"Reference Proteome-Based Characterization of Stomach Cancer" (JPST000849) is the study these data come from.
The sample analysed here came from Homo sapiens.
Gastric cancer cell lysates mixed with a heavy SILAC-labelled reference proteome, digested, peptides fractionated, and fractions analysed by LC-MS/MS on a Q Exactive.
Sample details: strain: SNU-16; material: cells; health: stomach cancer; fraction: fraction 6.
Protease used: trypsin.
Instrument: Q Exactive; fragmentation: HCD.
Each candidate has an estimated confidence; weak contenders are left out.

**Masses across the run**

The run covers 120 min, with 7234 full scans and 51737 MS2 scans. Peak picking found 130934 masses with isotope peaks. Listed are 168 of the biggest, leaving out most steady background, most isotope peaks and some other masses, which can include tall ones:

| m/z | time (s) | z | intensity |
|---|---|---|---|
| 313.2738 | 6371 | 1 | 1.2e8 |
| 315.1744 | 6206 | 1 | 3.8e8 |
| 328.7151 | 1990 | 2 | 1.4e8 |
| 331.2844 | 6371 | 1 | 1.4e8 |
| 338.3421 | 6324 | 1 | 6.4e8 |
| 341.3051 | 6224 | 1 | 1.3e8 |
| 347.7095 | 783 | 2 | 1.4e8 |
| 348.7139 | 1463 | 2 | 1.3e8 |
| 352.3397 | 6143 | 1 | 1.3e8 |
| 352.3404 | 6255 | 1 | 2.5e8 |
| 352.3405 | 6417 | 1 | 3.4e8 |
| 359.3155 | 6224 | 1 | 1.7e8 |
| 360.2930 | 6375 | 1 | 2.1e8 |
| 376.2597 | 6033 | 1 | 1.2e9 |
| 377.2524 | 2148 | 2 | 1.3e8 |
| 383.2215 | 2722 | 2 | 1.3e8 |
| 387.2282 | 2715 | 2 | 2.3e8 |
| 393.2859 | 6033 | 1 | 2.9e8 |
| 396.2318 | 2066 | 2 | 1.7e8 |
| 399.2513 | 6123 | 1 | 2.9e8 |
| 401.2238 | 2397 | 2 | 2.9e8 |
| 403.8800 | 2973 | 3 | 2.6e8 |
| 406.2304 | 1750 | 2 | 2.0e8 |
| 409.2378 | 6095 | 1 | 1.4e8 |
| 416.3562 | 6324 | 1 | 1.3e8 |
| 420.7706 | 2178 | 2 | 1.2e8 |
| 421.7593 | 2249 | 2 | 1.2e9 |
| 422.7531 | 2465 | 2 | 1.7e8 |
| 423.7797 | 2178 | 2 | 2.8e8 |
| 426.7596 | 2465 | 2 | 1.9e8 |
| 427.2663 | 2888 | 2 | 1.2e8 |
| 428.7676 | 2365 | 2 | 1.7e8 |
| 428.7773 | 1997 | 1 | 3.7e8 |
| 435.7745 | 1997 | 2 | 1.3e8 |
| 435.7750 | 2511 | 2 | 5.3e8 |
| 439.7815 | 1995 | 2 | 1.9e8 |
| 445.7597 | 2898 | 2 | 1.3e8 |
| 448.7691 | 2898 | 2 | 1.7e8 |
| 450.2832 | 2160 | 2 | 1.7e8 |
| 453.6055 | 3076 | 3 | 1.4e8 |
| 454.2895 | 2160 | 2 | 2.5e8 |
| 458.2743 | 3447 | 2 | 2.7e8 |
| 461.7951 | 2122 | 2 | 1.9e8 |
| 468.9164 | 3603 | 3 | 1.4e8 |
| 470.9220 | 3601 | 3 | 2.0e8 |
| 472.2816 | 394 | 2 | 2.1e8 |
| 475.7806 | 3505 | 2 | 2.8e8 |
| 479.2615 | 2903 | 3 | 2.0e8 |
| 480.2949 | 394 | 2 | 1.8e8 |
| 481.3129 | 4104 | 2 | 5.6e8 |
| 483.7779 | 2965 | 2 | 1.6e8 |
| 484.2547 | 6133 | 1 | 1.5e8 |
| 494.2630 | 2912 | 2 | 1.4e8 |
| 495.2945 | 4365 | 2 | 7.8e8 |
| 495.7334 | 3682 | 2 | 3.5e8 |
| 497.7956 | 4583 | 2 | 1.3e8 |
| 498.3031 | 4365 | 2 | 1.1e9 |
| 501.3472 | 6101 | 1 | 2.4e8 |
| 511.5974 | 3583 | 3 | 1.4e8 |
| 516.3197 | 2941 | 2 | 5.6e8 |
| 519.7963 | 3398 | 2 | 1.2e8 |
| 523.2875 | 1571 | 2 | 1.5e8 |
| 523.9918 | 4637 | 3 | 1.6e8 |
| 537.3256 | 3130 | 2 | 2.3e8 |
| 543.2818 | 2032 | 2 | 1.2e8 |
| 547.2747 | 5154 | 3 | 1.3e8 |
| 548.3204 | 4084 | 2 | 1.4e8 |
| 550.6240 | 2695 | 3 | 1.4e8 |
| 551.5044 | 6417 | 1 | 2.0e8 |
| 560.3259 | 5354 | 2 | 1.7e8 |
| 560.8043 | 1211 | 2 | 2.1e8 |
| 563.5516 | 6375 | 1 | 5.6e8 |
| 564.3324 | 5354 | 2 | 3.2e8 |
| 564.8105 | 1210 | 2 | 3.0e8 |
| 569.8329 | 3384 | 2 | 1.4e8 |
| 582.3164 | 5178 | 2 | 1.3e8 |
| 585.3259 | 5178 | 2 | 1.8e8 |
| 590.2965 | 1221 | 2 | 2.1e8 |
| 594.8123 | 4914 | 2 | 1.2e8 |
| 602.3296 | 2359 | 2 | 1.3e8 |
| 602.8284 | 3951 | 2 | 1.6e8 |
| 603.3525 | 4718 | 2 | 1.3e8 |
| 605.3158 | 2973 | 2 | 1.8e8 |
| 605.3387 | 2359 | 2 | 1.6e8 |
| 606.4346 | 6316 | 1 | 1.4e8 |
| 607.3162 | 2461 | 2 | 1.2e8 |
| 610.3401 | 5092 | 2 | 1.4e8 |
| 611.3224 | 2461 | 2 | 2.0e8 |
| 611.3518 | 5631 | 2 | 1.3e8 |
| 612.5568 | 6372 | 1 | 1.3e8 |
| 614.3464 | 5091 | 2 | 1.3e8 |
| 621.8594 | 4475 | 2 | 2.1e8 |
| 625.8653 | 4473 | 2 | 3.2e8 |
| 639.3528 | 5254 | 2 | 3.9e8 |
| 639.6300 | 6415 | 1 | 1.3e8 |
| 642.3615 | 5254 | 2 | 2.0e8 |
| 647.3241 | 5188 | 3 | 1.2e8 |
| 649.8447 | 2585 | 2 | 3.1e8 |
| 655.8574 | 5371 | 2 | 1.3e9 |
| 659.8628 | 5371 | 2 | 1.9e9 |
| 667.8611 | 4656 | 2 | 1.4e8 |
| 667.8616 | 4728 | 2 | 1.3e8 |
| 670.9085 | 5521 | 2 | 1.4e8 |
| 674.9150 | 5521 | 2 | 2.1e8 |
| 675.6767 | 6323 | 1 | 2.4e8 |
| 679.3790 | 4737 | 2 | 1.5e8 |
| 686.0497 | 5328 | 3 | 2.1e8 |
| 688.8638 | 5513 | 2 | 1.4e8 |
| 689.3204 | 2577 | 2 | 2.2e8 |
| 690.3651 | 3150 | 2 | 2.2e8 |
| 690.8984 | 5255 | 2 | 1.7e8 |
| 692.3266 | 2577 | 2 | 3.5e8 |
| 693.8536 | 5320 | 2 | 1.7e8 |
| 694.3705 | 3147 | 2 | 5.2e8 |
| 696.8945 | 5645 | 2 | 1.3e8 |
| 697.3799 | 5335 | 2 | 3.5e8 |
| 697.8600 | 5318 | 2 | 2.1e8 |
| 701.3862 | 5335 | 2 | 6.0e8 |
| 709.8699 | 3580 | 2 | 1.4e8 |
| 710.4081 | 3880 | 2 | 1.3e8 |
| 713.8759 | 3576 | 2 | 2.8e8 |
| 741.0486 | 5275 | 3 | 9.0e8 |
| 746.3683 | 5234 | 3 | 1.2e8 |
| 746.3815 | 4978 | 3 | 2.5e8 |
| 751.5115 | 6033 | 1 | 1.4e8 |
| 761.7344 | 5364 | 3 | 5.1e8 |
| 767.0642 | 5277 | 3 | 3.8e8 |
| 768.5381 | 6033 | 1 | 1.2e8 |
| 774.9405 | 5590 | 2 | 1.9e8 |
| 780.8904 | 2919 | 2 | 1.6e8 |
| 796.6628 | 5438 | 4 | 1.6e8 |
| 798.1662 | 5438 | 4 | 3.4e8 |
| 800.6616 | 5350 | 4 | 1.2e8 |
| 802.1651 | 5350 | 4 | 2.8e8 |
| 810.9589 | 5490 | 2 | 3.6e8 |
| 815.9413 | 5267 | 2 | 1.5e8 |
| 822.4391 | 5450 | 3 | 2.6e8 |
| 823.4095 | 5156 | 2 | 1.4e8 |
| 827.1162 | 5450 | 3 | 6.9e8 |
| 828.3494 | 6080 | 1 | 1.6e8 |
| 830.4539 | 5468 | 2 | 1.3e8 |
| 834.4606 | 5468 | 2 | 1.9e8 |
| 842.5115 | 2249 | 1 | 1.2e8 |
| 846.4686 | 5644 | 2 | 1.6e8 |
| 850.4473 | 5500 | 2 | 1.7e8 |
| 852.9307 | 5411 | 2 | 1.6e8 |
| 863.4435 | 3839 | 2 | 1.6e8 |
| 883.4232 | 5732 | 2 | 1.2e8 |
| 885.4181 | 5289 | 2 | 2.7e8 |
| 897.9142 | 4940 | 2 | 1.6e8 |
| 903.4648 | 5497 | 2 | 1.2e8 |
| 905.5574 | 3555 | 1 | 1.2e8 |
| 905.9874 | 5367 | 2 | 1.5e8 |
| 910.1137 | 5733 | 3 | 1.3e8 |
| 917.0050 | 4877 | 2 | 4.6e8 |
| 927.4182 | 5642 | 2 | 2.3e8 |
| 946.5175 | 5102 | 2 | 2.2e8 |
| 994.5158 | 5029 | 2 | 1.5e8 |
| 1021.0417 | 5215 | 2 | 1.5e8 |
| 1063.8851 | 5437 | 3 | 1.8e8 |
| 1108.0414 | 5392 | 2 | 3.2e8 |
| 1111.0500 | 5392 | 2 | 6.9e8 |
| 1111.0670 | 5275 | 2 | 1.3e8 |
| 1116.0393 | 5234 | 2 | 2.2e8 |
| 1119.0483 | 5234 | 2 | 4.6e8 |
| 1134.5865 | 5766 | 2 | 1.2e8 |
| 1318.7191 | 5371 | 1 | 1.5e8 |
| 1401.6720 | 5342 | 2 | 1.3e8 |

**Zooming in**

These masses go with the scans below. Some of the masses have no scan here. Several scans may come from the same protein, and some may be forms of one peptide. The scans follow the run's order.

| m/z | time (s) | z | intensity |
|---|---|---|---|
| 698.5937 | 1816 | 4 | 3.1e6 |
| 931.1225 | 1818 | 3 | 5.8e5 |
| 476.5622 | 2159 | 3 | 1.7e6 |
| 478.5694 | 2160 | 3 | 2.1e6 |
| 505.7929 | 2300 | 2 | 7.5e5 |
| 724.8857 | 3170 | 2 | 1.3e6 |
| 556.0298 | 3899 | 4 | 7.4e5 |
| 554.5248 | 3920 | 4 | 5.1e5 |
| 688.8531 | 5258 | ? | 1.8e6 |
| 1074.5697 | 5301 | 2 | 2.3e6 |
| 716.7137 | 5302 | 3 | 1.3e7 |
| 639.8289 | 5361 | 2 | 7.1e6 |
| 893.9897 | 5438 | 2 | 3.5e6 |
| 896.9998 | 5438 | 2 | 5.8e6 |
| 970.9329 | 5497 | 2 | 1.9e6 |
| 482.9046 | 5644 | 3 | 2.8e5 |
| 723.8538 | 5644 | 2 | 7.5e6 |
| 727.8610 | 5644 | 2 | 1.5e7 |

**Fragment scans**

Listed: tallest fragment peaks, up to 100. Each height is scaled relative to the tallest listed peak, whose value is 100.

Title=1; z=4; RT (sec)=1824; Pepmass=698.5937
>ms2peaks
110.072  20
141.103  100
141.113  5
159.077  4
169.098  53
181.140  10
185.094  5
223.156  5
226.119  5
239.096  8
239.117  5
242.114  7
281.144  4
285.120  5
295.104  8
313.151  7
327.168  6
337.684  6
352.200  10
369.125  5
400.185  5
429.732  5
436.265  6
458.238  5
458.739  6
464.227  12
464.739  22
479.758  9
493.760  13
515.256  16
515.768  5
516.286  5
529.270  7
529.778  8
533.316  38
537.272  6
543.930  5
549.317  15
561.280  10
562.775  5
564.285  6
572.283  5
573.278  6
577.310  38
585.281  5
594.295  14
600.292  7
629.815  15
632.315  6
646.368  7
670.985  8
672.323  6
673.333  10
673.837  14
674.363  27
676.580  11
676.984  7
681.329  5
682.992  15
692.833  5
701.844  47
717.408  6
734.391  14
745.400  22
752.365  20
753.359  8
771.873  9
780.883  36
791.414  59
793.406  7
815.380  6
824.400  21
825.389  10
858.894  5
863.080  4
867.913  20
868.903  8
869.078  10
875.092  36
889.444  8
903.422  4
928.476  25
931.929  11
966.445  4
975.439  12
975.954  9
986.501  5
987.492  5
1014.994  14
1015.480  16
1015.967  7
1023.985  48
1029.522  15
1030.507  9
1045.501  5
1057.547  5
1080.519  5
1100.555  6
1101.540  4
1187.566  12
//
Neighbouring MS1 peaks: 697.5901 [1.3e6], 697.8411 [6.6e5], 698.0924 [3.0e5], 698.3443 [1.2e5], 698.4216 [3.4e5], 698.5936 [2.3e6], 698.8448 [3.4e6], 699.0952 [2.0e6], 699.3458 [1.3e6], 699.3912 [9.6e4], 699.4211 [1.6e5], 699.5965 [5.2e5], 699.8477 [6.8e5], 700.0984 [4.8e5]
Ion assignments: y(1) = 181.140 | y(4) = 436.265 | y(5) = 533.316 | y(8) = 734.391 | y(9) = 791.414 | y(10) = 928.476 | y(10) 2+ = 464.739 | y(11) = 1029.522 | y(11) 2+ = 515.256 | y(12) = 1100.555 | y(13) 2+ = 594.295 | y(14) 2+ = 629.815 | y(15) 2+ = 673.333 | y(16) 2+ = 701.844 | y(17) 2+ = 752.365 | y(18) 2+ = 780.883 | y(19) 2+ = 824.400 | y(20) 2+ = 867.913 | y(21) 2+ = 903.422 | y(22) 2+ = 931.929 | y(24) 2+ = 1023.985 | y(24) 3+ = 682.992 | y(25) 2+ = 1080.519 | y(29) 3+ = 875.092 | b(2) = 169.098 | b(6) = 632.315 | b(7) = 745.400 | b(10) = 986.501 | b(10) 2+ = 493.760 | b(11) = 1057.547 | b(11) 2+ = 529.270 | y(5)-NH3 = 516.286 | y(16)-H2O 2+ = 692.833 | y(18)-H2O 2+ = 771.873 | y(19)-H2O 2+ = 815.380 | y(20)-H2O 2+ = 858.894 | y(23)-H2O 2+ = 966.445 | y(24)-H2O 2+ = 1014.994 | y(24)-NH3 2+ = 1015.480 | b(12)-NH3 2+ = 564.285 | a(2) = 141.103 | a(7) = 717.408 | internal AS = 159.077 | internal PS = 185.094 | internal PQ = 226.119 | internal PSG = 242.114 | internal PSGA = 313.151 | internal PQT = 327.168 | internal THL = 352.200 | internal PSGAS = 400.185 | internal PQTH = 464.227 | internal PPQTH = 561.280 | internal PQTHL = 577.310 | internal PPQTHL = 674.363 | immonium H = 110.072 | y(15) 2+ isotope = 673.837
Matches: {"APPQTHLPSGASSGTGSASATHGGGSPPGTR[Label:13C(6)]": "99%"}

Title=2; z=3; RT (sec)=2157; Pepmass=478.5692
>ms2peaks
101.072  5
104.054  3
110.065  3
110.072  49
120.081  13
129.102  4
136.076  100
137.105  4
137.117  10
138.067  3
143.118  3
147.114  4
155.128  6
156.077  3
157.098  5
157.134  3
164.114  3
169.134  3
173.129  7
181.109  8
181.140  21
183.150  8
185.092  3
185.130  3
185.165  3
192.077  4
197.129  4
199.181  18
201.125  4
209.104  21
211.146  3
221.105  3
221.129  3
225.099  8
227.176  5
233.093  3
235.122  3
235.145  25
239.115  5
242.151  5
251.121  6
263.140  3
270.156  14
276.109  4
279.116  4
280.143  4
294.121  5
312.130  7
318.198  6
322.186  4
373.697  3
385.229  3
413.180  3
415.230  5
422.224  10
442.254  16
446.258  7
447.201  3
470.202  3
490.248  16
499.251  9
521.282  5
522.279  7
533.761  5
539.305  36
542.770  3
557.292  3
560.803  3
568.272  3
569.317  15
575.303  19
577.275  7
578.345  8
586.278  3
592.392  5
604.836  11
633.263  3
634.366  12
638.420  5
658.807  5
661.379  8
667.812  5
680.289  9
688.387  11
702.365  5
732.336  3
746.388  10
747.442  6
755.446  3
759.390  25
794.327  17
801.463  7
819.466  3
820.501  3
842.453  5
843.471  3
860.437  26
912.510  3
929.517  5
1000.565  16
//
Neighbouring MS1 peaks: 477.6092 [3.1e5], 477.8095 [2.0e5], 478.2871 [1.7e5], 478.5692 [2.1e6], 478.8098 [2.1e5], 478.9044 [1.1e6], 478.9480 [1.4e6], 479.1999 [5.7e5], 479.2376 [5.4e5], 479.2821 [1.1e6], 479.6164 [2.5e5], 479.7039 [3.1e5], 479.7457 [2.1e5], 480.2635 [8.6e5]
Ion assignments: y(1) = 181.140 | y(3) = 385.229 | y(4) = 442.254 | y(5) = 539.305 | y(5) 2+ = 270.156 | y(6) = 702.365 | y(7) = 759.390 | y(8) = 860.437 | y(9) 2+ = 499.251 | y(10) 2+ = 542.770 | y(11) 2+ = 586.278 | y(12) 2+ = 667.812 | b(2) = 263.140 | b(7) = 732.336 | y(1)-NH3 = 164.114 | y(5)-NH3 = 522.279 | y(9)-H2O 2+ = 490.248 | y(10)-H2O 2+ = 533.761 | y(11)-H2O 2+ = 577.275 | y(12)-H2O 2+ = 658.807 | a(2) = 235.145 | internal HT-H2O = 221.105 | internal SH = 225.099 | internal HT = 239.115 | internal SSH-H2O = 294.121 | internal SSH = 312.130 | internal SSHT = 413.180 | immonium H = 110.072 | immonium F = 120.081 | immonium Y = 136.076
Matches: {"VYSSHTGYPGGFR[Label:13C(6)]": "99%"}

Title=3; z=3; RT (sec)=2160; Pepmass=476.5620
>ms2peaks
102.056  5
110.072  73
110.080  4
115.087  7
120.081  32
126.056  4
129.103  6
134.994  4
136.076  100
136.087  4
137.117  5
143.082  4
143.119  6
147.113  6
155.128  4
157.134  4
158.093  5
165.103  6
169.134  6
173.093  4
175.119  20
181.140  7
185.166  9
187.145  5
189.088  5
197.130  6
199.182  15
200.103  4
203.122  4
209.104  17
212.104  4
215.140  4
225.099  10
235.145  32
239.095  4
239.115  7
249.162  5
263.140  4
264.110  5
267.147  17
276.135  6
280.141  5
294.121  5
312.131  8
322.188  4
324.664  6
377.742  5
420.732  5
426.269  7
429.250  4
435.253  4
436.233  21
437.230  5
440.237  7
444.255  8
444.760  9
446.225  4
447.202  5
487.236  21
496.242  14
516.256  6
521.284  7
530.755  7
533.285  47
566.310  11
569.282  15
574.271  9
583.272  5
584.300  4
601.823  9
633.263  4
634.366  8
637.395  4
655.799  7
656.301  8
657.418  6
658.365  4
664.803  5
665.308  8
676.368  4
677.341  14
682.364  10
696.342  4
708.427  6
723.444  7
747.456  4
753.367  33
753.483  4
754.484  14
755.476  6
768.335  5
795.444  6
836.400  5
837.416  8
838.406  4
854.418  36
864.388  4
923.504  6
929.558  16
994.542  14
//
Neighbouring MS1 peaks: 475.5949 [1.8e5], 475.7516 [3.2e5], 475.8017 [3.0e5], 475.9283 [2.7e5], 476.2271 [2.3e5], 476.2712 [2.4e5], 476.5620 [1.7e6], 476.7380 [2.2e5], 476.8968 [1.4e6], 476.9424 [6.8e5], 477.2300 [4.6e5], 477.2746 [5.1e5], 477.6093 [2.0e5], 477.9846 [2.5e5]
Compared with scan 2, the neutral mass is about 6.02 Da lighter. The peaks in common include that scan's b(2). Moved by the same mass, divided by the ion's charge: that scan's y(1) to 175.119, y(4) to 436.233, y(5) to 533.285, y(5) 2+ to 267.147, y(6) to 696.342.
Ion assignments: y(1) = 175.119 | y(2) = 322.188 | y(4) = 436.233 | y(5) = 533.285 | y(5) 2+ = 267.147 | y(6) = 696.342 | y(7) = 753.367 | y(8) = 854.418 | y(9) 2+ = 496.242 | y(11) 2+ = 583.272 | y(12) 2+ = 664.803 | b(2) = 263.140 | b(5) = 574.271 | y(1)-NH3 = 158.093 | y(5)-NH3 = 516.256 | y(8)-H2O = 836.400 | y(9)-H2O 2+ = 487.236 | y(10)-H2O 2+ = 530.755 | y(12)-H2O 2+ = 655.799 | y(12)-NH3 2+ = 656.301 | a(2) = 235.145 | internal PGG = 212.104 | internal SH = 225.099 | internal HT = 239.115 | internal SSH-H2O = 294.121 | internal SSH = 312.131 | immonium H = 110.072 | immonium F = 120.081 | immonium Y = 136.076 | y(12) 2+ isotope = 665.308
Matches: {"VYSSHTGYPGGFR": "99%"}
Likely also present: IIAHAQLLEQHR, charge 3, m/z 476.94; its peaks: y(3) = 440.237 | y(4) = 569.282 | b(6) = 634.366 | y(5) = 682.364 | b(7) = 747.456 | y(6) = 795.444 | y(7) = 923.504 | y(8) = 994.542

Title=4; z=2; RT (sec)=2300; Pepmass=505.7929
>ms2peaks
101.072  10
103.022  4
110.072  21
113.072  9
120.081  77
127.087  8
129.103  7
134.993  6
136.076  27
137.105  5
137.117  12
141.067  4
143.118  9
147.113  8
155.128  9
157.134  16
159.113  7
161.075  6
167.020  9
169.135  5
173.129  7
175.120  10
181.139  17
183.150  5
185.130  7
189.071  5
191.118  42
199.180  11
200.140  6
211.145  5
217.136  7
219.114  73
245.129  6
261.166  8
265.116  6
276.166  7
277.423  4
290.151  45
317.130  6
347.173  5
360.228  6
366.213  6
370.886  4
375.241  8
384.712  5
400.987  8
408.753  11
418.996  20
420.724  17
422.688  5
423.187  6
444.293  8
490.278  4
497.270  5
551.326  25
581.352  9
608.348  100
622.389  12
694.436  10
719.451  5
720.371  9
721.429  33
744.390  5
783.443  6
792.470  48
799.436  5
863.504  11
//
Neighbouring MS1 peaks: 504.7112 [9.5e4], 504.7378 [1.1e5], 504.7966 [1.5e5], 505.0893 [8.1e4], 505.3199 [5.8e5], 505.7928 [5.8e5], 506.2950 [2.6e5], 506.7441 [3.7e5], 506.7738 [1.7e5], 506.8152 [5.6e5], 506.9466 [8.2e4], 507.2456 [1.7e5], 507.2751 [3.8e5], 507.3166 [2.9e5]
Ion assignments: y(1) = 181.139 | y(5) = 551.326 | y(5) 2+ = 276.166 | y(6) = 608.348 | y(7) = 721.429 | y(8) = 792.470 | y(9) = 863.504 | b(2) = 219.114 | b(3) = 290.151 | a(2) = 191.118 | internal AI-CO = 157.134 | internal AI = 185.130 | immonium F = 120.081
Matches: {"FAAIGPTTAR[Label:13C(6)]": "99%"}

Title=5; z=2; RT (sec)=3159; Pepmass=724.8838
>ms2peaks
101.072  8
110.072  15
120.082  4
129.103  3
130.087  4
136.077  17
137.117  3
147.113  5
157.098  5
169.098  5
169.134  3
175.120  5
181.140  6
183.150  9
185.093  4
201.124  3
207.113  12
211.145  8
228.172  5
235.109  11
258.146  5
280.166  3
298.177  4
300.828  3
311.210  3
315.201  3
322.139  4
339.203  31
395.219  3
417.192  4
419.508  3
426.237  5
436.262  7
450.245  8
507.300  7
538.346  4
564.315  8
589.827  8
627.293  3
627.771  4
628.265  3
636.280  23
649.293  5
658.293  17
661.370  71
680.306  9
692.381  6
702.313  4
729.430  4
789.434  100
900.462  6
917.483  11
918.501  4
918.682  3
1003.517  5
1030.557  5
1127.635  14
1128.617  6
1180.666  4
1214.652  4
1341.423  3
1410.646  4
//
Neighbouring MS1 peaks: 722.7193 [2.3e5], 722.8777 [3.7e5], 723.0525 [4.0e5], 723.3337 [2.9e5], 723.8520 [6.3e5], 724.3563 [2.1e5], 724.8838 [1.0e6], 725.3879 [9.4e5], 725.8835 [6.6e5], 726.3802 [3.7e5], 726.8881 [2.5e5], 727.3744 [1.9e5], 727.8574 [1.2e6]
Ion assignments: y(1) = 181.140 | y(3) = 339.203 | y(4) = 436.262 | y(5) = 507.300 | y(7) = 692.381 | y(8) = 789.434 | y(8) 2+ = 395.219 | y(9) = 917.483 | y(10) = 1030.557 | y(11) = 1127.635 | y(11) 2+ = 564.315 | y(12) = 1214.652 | b(2) = 235.109 | b(3) = 322.139 | y(9)-NH3 = 900.462 | y(9)-H2O 2+ = 450.245 | a(2) = 207.113 | internal SP-CO = 157.098 | internal AP = 169.098 | internal PL-CO = 183.150 | internal SP = 185.093 | internal PL = 211.145 | internal SPL-H2O = 280.166 | internal SPL = 298.177 | internal SPLQ = 426.237 | immonium Q = 101.072 | immonium F = 120.082
Matches: {"SFSPLQPGQAPTGR[Label:13C(6)]": "99%"}

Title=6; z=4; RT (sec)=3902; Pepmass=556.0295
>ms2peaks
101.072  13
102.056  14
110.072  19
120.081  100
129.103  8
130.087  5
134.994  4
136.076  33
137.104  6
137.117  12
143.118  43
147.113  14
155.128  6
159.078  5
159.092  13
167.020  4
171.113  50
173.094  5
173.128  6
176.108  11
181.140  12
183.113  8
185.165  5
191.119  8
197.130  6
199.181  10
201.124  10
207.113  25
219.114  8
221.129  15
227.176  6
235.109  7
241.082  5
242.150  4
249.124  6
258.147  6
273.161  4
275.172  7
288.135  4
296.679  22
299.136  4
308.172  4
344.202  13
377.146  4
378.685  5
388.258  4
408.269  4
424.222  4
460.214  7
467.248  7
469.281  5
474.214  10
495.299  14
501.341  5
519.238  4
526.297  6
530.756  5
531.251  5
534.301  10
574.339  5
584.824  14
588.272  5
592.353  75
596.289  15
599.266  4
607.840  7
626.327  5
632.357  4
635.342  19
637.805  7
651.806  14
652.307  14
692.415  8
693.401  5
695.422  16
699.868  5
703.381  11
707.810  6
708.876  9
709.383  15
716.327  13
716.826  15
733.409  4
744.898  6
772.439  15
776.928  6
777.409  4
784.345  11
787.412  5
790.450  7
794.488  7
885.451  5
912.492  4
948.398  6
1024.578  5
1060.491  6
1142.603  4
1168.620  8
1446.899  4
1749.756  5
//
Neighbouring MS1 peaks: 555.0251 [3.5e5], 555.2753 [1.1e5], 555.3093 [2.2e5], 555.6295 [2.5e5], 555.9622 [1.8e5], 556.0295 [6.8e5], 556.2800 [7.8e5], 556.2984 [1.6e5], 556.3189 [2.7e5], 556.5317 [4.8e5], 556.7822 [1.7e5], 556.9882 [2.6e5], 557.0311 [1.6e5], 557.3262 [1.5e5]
Ion assignments: y(1) = 181.140 | y(3) = 408.269 | y(4) = 495.299 | y(5) = 592.353 | y(5) 2+ = 296.679 | y(6) = 693.401 | y(7) = 790.450 | b(2) = 235.109 | b(4) = 519.238 | b(7) 2+ = 474.214 | b(8) = 1060.491 | b(8) 2+ = 530.756 | b(11) 2+ = 651.806 | b(12) 2+ = 716.327 | y(5)-H2O = 574.339 | y(7)-H2O = 772.439 | b(12)-NH3 2+ = 707.810 | a(2) = 207.113 | internal PSN = 299.136 | immonium Q = 101.072 | immonium E = 102.056 | immonium H = 110.072 | immonium F = 120.081 | immonium Y = 136.076 | b(11) 2+ isotope = 652.307 | b(12) 2+ isotope = 716.826
Matches: {"SFFHQHYLGGQEPTPSNIR[Label:13C(6)]": "99%"}

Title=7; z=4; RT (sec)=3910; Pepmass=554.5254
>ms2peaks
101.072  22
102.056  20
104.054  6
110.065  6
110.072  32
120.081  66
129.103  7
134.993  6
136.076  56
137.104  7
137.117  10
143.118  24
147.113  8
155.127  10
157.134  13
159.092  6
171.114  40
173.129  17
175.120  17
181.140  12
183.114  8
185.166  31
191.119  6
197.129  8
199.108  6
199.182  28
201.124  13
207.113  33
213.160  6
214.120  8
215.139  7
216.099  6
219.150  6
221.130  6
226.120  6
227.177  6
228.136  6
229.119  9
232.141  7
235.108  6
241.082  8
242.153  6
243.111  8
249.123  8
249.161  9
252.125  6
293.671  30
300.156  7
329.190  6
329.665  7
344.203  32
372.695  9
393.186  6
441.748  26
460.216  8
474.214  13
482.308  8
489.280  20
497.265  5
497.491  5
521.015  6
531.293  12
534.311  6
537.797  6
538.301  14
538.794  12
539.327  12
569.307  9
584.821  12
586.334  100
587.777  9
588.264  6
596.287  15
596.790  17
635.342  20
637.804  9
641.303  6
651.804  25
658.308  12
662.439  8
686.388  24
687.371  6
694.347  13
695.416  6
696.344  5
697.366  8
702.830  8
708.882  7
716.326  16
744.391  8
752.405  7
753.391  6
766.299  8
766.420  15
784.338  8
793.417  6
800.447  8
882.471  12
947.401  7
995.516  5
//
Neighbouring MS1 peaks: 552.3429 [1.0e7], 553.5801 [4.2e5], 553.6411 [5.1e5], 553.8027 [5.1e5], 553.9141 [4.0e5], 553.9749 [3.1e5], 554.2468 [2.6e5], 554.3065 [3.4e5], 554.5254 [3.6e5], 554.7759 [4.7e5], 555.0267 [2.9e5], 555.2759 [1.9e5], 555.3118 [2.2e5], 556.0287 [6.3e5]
Relative to scan 6, the neutral mass is about 6.02 Da lighter. The peaks in common include that scan's b(2), b(7) 2+, b(11) 2+ and b(12) 2+. Moved by the same mass, divided by the ion's charge: scan 6's y(1) to 175.120, y(4) to 489.280, y(5) to 586.334, y(5) 2+ to 293.671, y(6) to 687.371.
Ion assignments: y(1) = 175.120 | y(4) = 489.280 | y(5) = 586.334 | y(5) 2+ = 293.671 | y(6) = 687.371 | b(2) = 235.108 | b(7) 2+ = 474.214 | b(10) 2+ = 587.777 | b(11) 2+ = 651.804 | b(12) 2+ = 716.326 | y(5)-NH3 = 569.307 | y(7)-H2O = 766.420 | a(2) = 207.113 | internal LGG = 228.136 | internal GGQ = 243.111 | immonium Q = 101.072 | immonium E = 102.056 | immonium H = 110.072 | immonium F = 120.081 | immonium Y = 136.076
Matches: {"SFFHQHYLGGQEPTPSNIR": "99%"}

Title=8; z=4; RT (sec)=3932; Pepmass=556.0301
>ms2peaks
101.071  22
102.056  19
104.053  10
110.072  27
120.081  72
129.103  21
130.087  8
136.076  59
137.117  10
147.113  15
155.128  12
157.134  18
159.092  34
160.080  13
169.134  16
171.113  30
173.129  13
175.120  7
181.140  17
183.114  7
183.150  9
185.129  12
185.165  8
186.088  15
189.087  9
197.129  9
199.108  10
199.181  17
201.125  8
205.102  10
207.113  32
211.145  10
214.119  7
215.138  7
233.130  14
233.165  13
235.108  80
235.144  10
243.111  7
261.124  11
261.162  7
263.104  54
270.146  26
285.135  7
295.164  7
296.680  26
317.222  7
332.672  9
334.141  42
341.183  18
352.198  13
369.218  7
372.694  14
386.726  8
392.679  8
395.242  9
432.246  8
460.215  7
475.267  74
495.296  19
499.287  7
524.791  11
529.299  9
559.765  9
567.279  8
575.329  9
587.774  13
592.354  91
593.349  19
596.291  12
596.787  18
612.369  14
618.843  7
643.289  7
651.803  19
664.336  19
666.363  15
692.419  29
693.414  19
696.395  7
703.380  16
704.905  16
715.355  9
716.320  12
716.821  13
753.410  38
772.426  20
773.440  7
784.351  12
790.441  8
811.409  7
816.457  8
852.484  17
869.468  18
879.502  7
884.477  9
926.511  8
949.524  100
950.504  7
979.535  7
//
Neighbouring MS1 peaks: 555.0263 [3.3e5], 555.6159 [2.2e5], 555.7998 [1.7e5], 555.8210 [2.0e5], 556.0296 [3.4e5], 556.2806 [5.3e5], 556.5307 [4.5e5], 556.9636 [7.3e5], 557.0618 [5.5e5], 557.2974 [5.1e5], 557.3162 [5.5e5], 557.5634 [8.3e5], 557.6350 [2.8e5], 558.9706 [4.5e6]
Same precursor as scan 6. Shared peaks include scan 6's b(2), b(11) 2+, b(12) 2+, y(1), y(4), y(5), y(5) 2+ and y(7).
Ion assignments: y(1) = 181.140 | y(4) = 495.296 | y(5) = 592.354 | y(5) 2+ = 296.680 | y(7) = 790.441 | b(2) = 235.108 | b(6) = 784.351 | b(6) 2+ = 392.679 | b(10) 2+ = 587.774 | b(11) 2+ = 651.803 | b(12) 2+ = 716.320 | b(17) 3+ = 643.289 | y(5)-NH3 = 575.329 | y(7)-H2O = 772.426 | y(7)-NH3 = 773.440 | y(7)-H2O 2+ = 386.726 | a(2) = 207.113 | internal GGQ = 243.111 | immonium Q = 101.071 | immonium E = 102.056 | immonium H = 110.072 | immonium F = 120.081 | immonium Y = 136.076 | b(12) 2+ isotope = 716.821
Matches: {"SFFHQHYLGGQEPTPSNIR[Label:13C(6)]": "99%"}

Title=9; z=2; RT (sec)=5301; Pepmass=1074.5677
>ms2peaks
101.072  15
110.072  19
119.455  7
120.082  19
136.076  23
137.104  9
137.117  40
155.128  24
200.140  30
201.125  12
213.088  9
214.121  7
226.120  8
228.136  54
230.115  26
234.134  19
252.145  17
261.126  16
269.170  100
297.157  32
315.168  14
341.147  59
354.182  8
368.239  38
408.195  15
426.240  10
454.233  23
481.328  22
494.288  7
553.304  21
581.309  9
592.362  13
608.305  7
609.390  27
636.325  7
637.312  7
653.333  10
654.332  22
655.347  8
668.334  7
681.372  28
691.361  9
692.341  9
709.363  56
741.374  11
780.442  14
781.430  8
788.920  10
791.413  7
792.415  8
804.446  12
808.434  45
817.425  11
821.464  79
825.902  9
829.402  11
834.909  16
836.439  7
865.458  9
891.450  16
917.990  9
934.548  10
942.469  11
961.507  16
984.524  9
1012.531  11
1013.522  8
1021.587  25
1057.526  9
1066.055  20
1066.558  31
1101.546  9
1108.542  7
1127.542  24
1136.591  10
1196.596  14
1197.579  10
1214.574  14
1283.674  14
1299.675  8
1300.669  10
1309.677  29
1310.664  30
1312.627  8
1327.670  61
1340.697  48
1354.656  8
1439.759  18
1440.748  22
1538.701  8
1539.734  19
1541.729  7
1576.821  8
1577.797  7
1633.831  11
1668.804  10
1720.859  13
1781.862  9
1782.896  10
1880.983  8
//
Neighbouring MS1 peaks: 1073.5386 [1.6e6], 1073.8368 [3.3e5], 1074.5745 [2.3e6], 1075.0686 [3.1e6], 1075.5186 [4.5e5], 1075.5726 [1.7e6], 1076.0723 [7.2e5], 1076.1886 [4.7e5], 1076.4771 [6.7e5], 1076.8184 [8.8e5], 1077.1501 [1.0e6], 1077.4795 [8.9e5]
Ion assignments: y(1) = 155.128 | y(2) = 269.170 | y(3) = 368.239 | y(4) = 481.328 | y(5) = 609.390 | y(7) = 821.464 | y(8) = 934.548 | y(9) = 1021.587 | y(10) = 1136.591 | y(11) = 1283.674 | y(12) = 1340.697 | y(13) = 1439.759 | y(14) = 1576.821 | y(14) 2+ = 788.920 | y(15) = 1633.831 | y(15) 2+ = 817.425 | y(16) = 1720.859 | b(2) = 228.136 | b(3) = 315.168 | b(7) = 709.363 | b(8) = 808.434 | b(9) = 865.458 | b(10) = 1012.531 | b(11) = 1127.542 | b(12) = 1214.574 | b(13) = 1327.670 | b(15) = 1539.734 | y(1)-H2O = 137.117 | y(2)-NH3 = 252.145 | y(5)-NH3 = 592.362 | y(7)-NH3 = 804.446 | b(3)-H2O = 297.157 | b(7)-H2O = 691.361 | b(7)-NH3 = 692.341 | b(8)-NH3 = 791.413 | b(13)-H2O = 1309.677 | b(16)-NH3 2+ = 825.902 | a(2) = 200.140 | a(7) = 681.372 | a(8) = 780.442 | a(10) = 984.524 | a(13) = 1299.675 | precursor-NH3 2+ = 1066.055 | internal LS = 201.125 | internal PD = 213.088 | internal VN = 214.121 | internal PDQ = 341.147 | internal LPDQ = 454.233 | immonium Q = 101.072 | immonium H = 110.072 | immonium F = 120.082 | precursor-NH3 2+ isotope = 1066.558 | a(13) isotope = 1300.669
Matches: {"NLSLSGHVGFDSLPDQLVNK[Label:13C(6)15N(2)]": "99%"}

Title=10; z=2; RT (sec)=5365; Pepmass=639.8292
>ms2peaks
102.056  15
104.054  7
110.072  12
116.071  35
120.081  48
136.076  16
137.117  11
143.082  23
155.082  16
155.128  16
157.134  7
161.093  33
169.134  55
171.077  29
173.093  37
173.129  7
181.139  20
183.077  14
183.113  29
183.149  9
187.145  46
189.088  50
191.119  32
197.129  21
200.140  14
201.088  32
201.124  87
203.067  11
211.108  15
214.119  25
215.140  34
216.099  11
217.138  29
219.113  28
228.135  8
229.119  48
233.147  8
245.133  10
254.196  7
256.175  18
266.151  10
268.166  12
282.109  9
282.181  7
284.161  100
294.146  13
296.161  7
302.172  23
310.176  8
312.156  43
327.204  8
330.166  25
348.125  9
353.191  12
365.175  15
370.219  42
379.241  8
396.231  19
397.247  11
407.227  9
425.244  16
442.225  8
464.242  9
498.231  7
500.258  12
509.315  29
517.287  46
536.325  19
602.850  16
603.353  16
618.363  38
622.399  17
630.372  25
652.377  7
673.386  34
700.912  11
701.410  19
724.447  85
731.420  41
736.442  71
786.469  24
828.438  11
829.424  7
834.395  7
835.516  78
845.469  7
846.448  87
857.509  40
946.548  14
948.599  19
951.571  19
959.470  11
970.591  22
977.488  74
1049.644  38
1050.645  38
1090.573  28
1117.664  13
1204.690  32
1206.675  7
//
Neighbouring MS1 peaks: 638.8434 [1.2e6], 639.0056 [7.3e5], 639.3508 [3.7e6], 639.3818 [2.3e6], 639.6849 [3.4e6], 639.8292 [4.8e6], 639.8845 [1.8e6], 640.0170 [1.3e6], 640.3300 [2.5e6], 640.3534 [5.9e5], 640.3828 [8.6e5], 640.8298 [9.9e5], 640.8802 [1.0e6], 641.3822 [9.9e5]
Ion assignments: y(1) = 155.128 | y(2) = 256.175 | y(3) = 370.219 | y(4) = 517.287 | y(5) = 630.372 | y(6) = 731.420 | y(7) = 846.448 | y(8) = 977.488 | y(9) = 1090.573 | b(2) = 189.088 | b(3) = 302.172 | y(1)-H2O = 137.117 | y(3)-NH3 = 353.191 | y(4)-NH3 = 500.258 | y(7)-H2O = 828.438 | y(7)-NH3 = 829.424 | y(8)-H2O = 959.470 | b(2)-H2O = 171.077 | b(3)-H2O = 284.161 | a(2) = 161.093 | internal DTL-H2O = 312.156 | internal DTL = 330.166 | internal MDT = 348.125 | immonium M = 104.054 | immonium F = 120.081
Matches: {"STLMDTLFNTK[Label:13C(6)15N(2)]": "99%"}

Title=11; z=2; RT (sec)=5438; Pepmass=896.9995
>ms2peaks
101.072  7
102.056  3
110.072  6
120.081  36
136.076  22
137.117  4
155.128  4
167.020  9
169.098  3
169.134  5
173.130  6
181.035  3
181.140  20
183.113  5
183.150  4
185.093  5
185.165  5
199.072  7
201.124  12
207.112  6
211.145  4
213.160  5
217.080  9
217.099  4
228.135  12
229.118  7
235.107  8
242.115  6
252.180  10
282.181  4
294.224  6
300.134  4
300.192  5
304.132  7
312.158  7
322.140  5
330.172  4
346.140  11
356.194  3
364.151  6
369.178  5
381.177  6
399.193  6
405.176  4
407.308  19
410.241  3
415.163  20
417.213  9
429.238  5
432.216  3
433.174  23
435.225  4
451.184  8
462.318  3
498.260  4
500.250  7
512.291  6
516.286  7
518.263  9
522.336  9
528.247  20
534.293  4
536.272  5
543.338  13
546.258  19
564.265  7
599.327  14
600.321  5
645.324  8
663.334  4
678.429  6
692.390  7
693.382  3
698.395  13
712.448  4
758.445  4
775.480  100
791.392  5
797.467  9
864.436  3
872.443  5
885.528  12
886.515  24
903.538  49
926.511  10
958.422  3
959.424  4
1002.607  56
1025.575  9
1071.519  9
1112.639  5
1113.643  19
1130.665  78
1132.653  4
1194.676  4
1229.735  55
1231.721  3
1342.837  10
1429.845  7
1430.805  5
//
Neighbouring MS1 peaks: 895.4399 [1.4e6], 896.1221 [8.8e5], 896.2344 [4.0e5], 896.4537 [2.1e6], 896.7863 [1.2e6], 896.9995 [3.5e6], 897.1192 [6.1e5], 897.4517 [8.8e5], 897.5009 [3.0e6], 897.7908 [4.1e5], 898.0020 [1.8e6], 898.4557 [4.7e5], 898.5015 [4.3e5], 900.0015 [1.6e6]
Ion assignments: y(1) = 181.140 | y(2) = 294.224 | y(3) = 407.308 | y(4) = 522.336 | y(6) = 678.429 | y(7) = 775.480 | y(8) = 903.538 | y(9) = 1002.607 | y(10) = 1130.665 | y(11) = 1229.735 | y(13) = 1429.845 | b(2) = 217.080 | b(3) = 364.151 | b(4) = 451.184 | b(5) = 564.265 | b(6) = 663.334 | b(7) = 791.392 | y(7)-NH3 = 758.445 | y(8)-H2O = 885.528 | y(8)-NH3 = 886.515 | y(10)-NH3 = 1113.643 | b(2)-H2O = 199.072 | b(3)-H2O = 346.140 | b(4)-H2O = 433.174 | b(5)-H2O = 546.258 | b(6)-H2O = 645.324 | a(1) = 102.056 | a(5) = 536.272 | internal SL-CO = 173.130 | internal SL-H2O = 183.113 | internal LV-CO = 185.165 | internal SL = 201.124 | internal SF-CO = 207.112 | internal LV = 213.160 | internal SF-H2O = 217.099 | internal VQ = 228.135 | internal DI = 229.118 | internal SF = 235.107 | internal SLV-H2O = 282.181 | internal SLV = 300.192 | internal SFS-H2O = 304.132 | internal SFS = 322.140 | internal QVQ = 356.194 | internal PGVD = 369.178 | internal SFSL = 435.225 | immonium Q = 101.072 | immonium F = 120.081
Matches: {"ESFSLVQVQPGVDIIR[Label:13C(6)]": "99%"}

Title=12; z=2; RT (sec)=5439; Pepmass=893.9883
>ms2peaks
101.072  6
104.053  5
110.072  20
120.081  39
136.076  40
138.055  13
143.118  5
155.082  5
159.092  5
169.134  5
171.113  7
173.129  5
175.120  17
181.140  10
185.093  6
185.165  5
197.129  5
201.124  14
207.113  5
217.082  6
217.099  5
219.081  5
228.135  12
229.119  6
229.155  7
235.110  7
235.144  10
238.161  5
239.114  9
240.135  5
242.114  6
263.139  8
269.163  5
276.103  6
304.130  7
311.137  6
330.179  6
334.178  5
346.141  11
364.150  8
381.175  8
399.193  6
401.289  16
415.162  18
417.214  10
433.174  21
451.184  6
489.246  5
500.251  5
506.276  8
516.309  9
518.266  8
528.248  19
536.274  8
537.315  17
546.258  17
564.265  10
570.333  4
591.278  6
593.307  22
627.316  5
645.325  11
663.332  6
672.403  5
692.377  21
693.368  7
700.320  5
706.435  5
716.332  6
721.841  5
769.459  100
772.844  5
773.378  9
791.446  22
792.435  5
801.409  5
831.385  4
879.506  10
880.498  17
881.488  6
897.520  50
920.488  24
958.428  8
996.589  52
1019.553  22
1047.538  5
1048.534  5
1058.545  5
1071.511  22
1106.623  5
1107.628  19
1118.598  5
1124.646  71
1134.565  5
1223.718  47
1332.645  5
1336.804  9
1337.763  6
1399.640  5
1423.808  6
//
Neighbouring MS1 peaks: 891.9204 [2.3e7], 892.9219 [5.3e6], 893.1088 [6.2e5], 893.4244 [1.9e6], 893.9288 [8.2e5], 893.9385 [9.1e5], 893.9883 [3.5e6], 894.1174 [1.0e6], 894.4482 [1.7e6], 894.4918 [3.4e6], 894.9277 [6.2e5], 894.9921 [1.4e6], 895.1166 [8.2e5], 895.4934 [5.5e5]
Against scan 11, the neutral mass is about 6.02 Da lighter. Shared peaks include scan 11's b(2), b(3), b(4), b(5) and b(6). Moved by the same mass: scan 11's y(1) to 175.120, y(3) to 401.289, y(4) to 516.309, y(6) to 672.403, y(7) to 769.459.
Ion assignments: y(1) = 175.120 | y(3) = 401.289 | y(4) = 516.309 | y(6) = 672.403 | y(7) = 769.459 | y(8) = 897.520 | y(9) = 996.589 | y(10) = 1124.646 | y(11) = 1223.718 | y(12) = 1336.804 | y(13) = 1423.808 | b(2) = 217.082 | b(3) = 364.150 | b(4) = 451.184 | b(5) = 564.265 | b(6) = 663.332 | y(8)-H2O = 879.506 | y(8)-NH3 = 880.498 | y(10)-H2O = 1106.623 | y(10)-NH3 = 1107.628 | b(3)-H2O = 346.141 | b(4)-H2O = 433.174 | b(5)-H2O = 546.258 | b(6)-H2O = 645.325 | b(7)-H2O = 773.378 | a(5) = 536.274 | internal PG = 155.082 | internal SL-CO = 173.129 | internal SL = 201.124 | internal SF-CO = 207.113 | internal SF-H2O = 217.099 | internal VQ = 228.135 | internal DI = 229.119 | internal SF = 235.110 | immonium Q = 101.072 | immonium F = 120.081
Matches: {"ESFSLVQVQPGVDIIR": "99%"}

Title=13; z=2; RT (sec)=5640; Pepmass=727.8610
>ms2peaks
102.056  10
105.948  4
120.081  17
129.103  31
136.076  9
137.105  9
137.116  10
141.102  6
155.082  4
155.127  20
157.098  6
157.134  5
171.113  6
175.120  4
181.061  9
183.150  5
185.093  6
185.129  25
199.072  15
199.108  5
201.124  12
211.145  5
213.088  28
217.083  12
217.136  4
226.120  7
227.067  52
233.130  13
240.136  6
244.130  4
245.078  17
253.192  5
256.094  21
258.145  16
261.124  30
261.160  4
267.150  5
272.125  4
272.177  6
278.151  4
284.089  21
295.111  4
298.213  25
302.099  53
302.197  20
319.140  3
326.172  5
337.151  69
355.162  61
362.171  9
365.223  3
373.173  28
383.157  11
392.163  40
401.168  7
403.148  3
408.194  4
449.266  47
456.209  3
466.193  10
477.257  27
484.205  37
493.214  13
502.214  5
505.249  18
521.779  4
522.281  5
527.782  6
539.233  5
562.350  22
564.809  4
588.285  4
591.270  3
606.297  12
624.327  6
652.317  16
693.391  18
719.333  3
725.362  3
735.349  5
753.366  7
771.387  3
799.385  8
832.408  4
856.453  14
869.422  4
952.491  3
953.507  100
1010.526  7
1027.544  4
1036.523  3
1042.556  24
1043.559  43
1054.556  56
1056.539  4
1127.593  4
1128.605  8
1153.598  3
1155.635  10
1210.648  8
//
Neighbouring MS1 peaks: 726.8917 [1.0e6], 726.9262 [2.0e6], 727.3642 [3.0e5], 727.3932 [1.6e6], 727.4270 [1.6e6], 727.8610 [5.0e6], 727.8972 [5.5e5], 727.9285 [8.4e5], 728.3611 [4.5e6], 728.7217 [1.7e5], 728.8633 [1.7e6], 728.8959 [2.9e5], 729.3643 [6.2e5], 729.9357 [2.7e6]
Ion assignments: y(1) = 155.127 | y(2) = 302.197 | y(3) = 449.266 | y(4) = 562.350 | y(5) = 693.391 | y(6) = 856.453 | y(7) = 953.507 | y(7) 2+ = 477.257 | y(8) = 1054.556 | y(8) 2+ = 527.782 | y(10) = 1210.648 | b(2) = 245.078 | b(3) = 302.099 | b(4) = 401.168 | b(5) = 502.214 | y(1)-H2O = 137.116 | b(2)-H2O = 227.067 | b(3)-H2O = 284.089 | b(4)-H2O = 383.157 | b(5)-H2O = 484.205 | a(1) = 102.056 | a(2) = 217.083 | a(4) = 373.173 | internal GV-CO = 129.103 | internal GV = 157.098 | internal TP-CO = 171.113 | internal TP = 199.108 | internal VT = 201.124 | internal PY-CO = 233.130 | internal GVT-H2O = 240.136 | internal GVT = 258.145 | internal PY = 261.124 | internal IF = 261.160 | internal DGV = 272.125 | internal YM = 295.111 | internal TPY = 362.171 | internal PYM = 392.163 | internal YMI = 408.194 | internal TPYM = 493.214 | internal PYMI = 505.249 | internal PYMIF = 652.317 | internal PYMIFF = 799.385 | immonium F = 120.081 | immonium Y = 136.076
Matches: {"EDGVTPYMIFFK[Label:13C(6)15N(2)]": "99%"}

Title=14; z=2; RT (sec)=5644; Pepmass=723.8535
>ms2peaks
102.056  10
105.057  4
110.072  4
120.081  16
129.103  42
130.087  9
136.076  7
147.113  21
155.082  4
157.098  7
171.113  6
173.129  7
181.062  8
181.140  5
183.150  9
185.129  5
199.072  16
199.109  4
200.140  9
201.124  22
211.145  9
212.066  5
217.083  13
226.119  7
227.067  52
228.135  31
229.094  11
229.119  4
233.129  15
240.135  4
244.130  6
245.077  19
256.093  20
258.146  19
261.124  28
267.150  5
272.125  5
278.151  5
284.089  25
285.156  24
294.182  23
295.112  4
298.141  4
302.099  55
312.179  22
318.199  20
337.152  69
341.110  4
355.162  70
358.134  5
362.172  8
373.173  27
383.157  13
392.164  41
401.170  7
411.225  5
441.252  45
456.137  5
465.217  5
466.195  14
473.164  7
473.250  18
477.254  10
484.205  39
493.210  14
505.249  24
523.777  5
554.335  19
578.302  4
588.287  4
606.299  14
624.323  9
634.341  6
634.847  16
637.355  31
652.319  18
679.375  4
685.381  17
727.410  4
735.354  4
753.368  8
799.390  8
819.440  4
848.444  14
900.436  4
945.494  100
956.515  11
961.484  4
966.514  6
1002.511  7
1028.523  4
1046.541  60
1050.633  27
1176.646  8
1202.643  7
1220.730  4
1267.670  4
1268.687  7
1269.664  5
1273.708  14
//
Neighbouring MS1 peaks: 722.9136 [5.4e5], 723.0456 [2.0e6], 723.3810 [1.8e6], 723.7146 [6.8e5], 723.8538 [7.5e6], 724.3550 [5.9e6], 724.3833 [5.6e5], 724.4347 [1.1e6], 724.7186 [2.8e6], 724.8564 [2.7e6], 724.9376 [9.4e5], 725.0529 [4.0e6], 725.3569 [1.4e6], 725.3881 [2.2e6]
Against scan 13, this peptide measures about 8.01 Da lighter. Recurring here: scan 13's b(2), b(3) and b(4). Moved by the same mass: that scan's y(1) to 147.113, y(2) to 294.182, y(3) to 441.252, y(4) to 554.335, y(5) to 685.381.
Ion assignments: y(1) = 147.113 | y(2) = 294.182 | y(3) = 441.252 | y(4) = 554.335 | y(5) = 685.381 | y(6) = 848.444 | y(7) = 945.494 | y(7) 2+ = 473.250 | y(8) = 1046.541 | y(8) 2+ = 523.777 | y(10) = 1202.643 | b(2) = 245.077 | b(3) = 302.099 | b(4) = 401.170 | y(1)-H2O = 129.103 | y(1)-NH3 = 130.087 | y(8)-H2O = 1028.523 | b(2)-H2O = 227.067 | b(3)-H2O = 284.089 | b(4)-H2O = 383.157 | b(5)-H2O = 484.205 | a(1) = 102.056 | a(2) = 217.083 | a(4) = 373.173 | internal GVT-H2O = 240.135 | internal GVT = 258.146 | internal DGV = 272.125 | internal TPY = 362.172 | internal PYM = 392.164 | internal TPYM = 493.210 | internal PYMI = 505.249 | internal PYMIF = 652.319 | internal PYMIFF = 799.390 | immonium F = 120.081 | immonium Y = 136.076
Matches: {"EDGVTPYMIFFK": "99%"}

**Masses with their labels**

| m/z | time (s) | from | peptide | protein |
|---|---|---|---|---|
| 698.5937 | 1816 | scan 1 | APPQTHLPSGASSGTGSASATHGGGSPPGTR[Label:13C(6)] | BAG6 |
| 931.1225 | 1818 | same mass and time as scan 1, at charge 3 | APPQTHLPSGASSGTGSASATHGGGSPPGTR[Label:13C(6)] | BAG6 |
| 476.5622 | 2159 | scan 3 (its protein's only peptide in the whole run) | VYSSHTGYPGGFR | MRPL13 (rests on one peptide) |
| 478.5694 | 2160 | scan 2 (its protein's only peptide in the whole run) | VYSSHTGYPGGFR[Label:13C(6)] | MRPL13 (rests on one peptide) |
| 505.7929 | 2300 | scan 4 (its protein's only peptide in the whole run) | FAAIGPTTAR[Label:13C(6)] | Mgu (rests on one peptide) |
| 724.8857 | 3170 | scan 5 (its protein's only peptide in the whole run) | SFSPLQPGQAPTGR[Label:13C(6)] | ATG9A (rests on one peptide) |
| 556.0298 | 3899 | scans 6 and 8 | SFFHQHYLGGQEPTPSNIR[Label:13C(6)] | BAG6 |
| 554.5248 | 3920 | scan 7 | SFFHQHYLGGQEPTPSNIR | BAG6 |
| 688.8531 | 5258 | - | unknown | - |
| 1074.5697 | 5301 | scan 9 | NLSLSGHVGFDSLPDQLVNK[Label:13C(6)15N(2)] | SEPTIN11 |
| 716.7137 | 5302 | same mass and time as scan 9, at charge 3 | NLSLSGHVGFDSLPDQLVNK[Label:13C(6)15N(2)] | SEPTIN11 |
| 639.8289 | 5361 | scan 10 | STLMDTLFNTK[Label:13C(6)15N(2)] | SEPTIN11 (or a close relative) |
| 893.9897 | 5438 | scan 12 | ESFSLVQVQPGVDIIR | BAG6 |
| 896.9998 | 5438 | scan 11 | ESFSLVQVQPGVDIIR[Label:13C(6)] | BAG6 |
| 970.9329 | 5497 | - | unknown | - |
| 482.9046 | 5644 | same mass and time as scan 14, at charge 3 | EDGVTPYMIFFK | TPT1 |
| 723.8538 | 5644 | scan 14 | EDGVTPYMIFFK | TPT1 |
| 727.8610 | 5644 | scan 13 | EDGVTPYMIFFK[Label:13C(6)15N(2)] | TPT1 |

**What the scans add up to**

- Scans 1, 6, 7, 8, 11 and 12: 3 peptides of Large proline-rich protein BAG6 (BAG6, P46379). These scans cover residues 88-118, 787-805 and 821-836 of its 1132 residues.
- Scans 9 and 10: 2 peptides of Septin-11 (SEPTIN11, Q9NVA2). These scans cover residues 15-34 and 55-65 of its 429 residues. 1 of the peptides could also come from a close relative.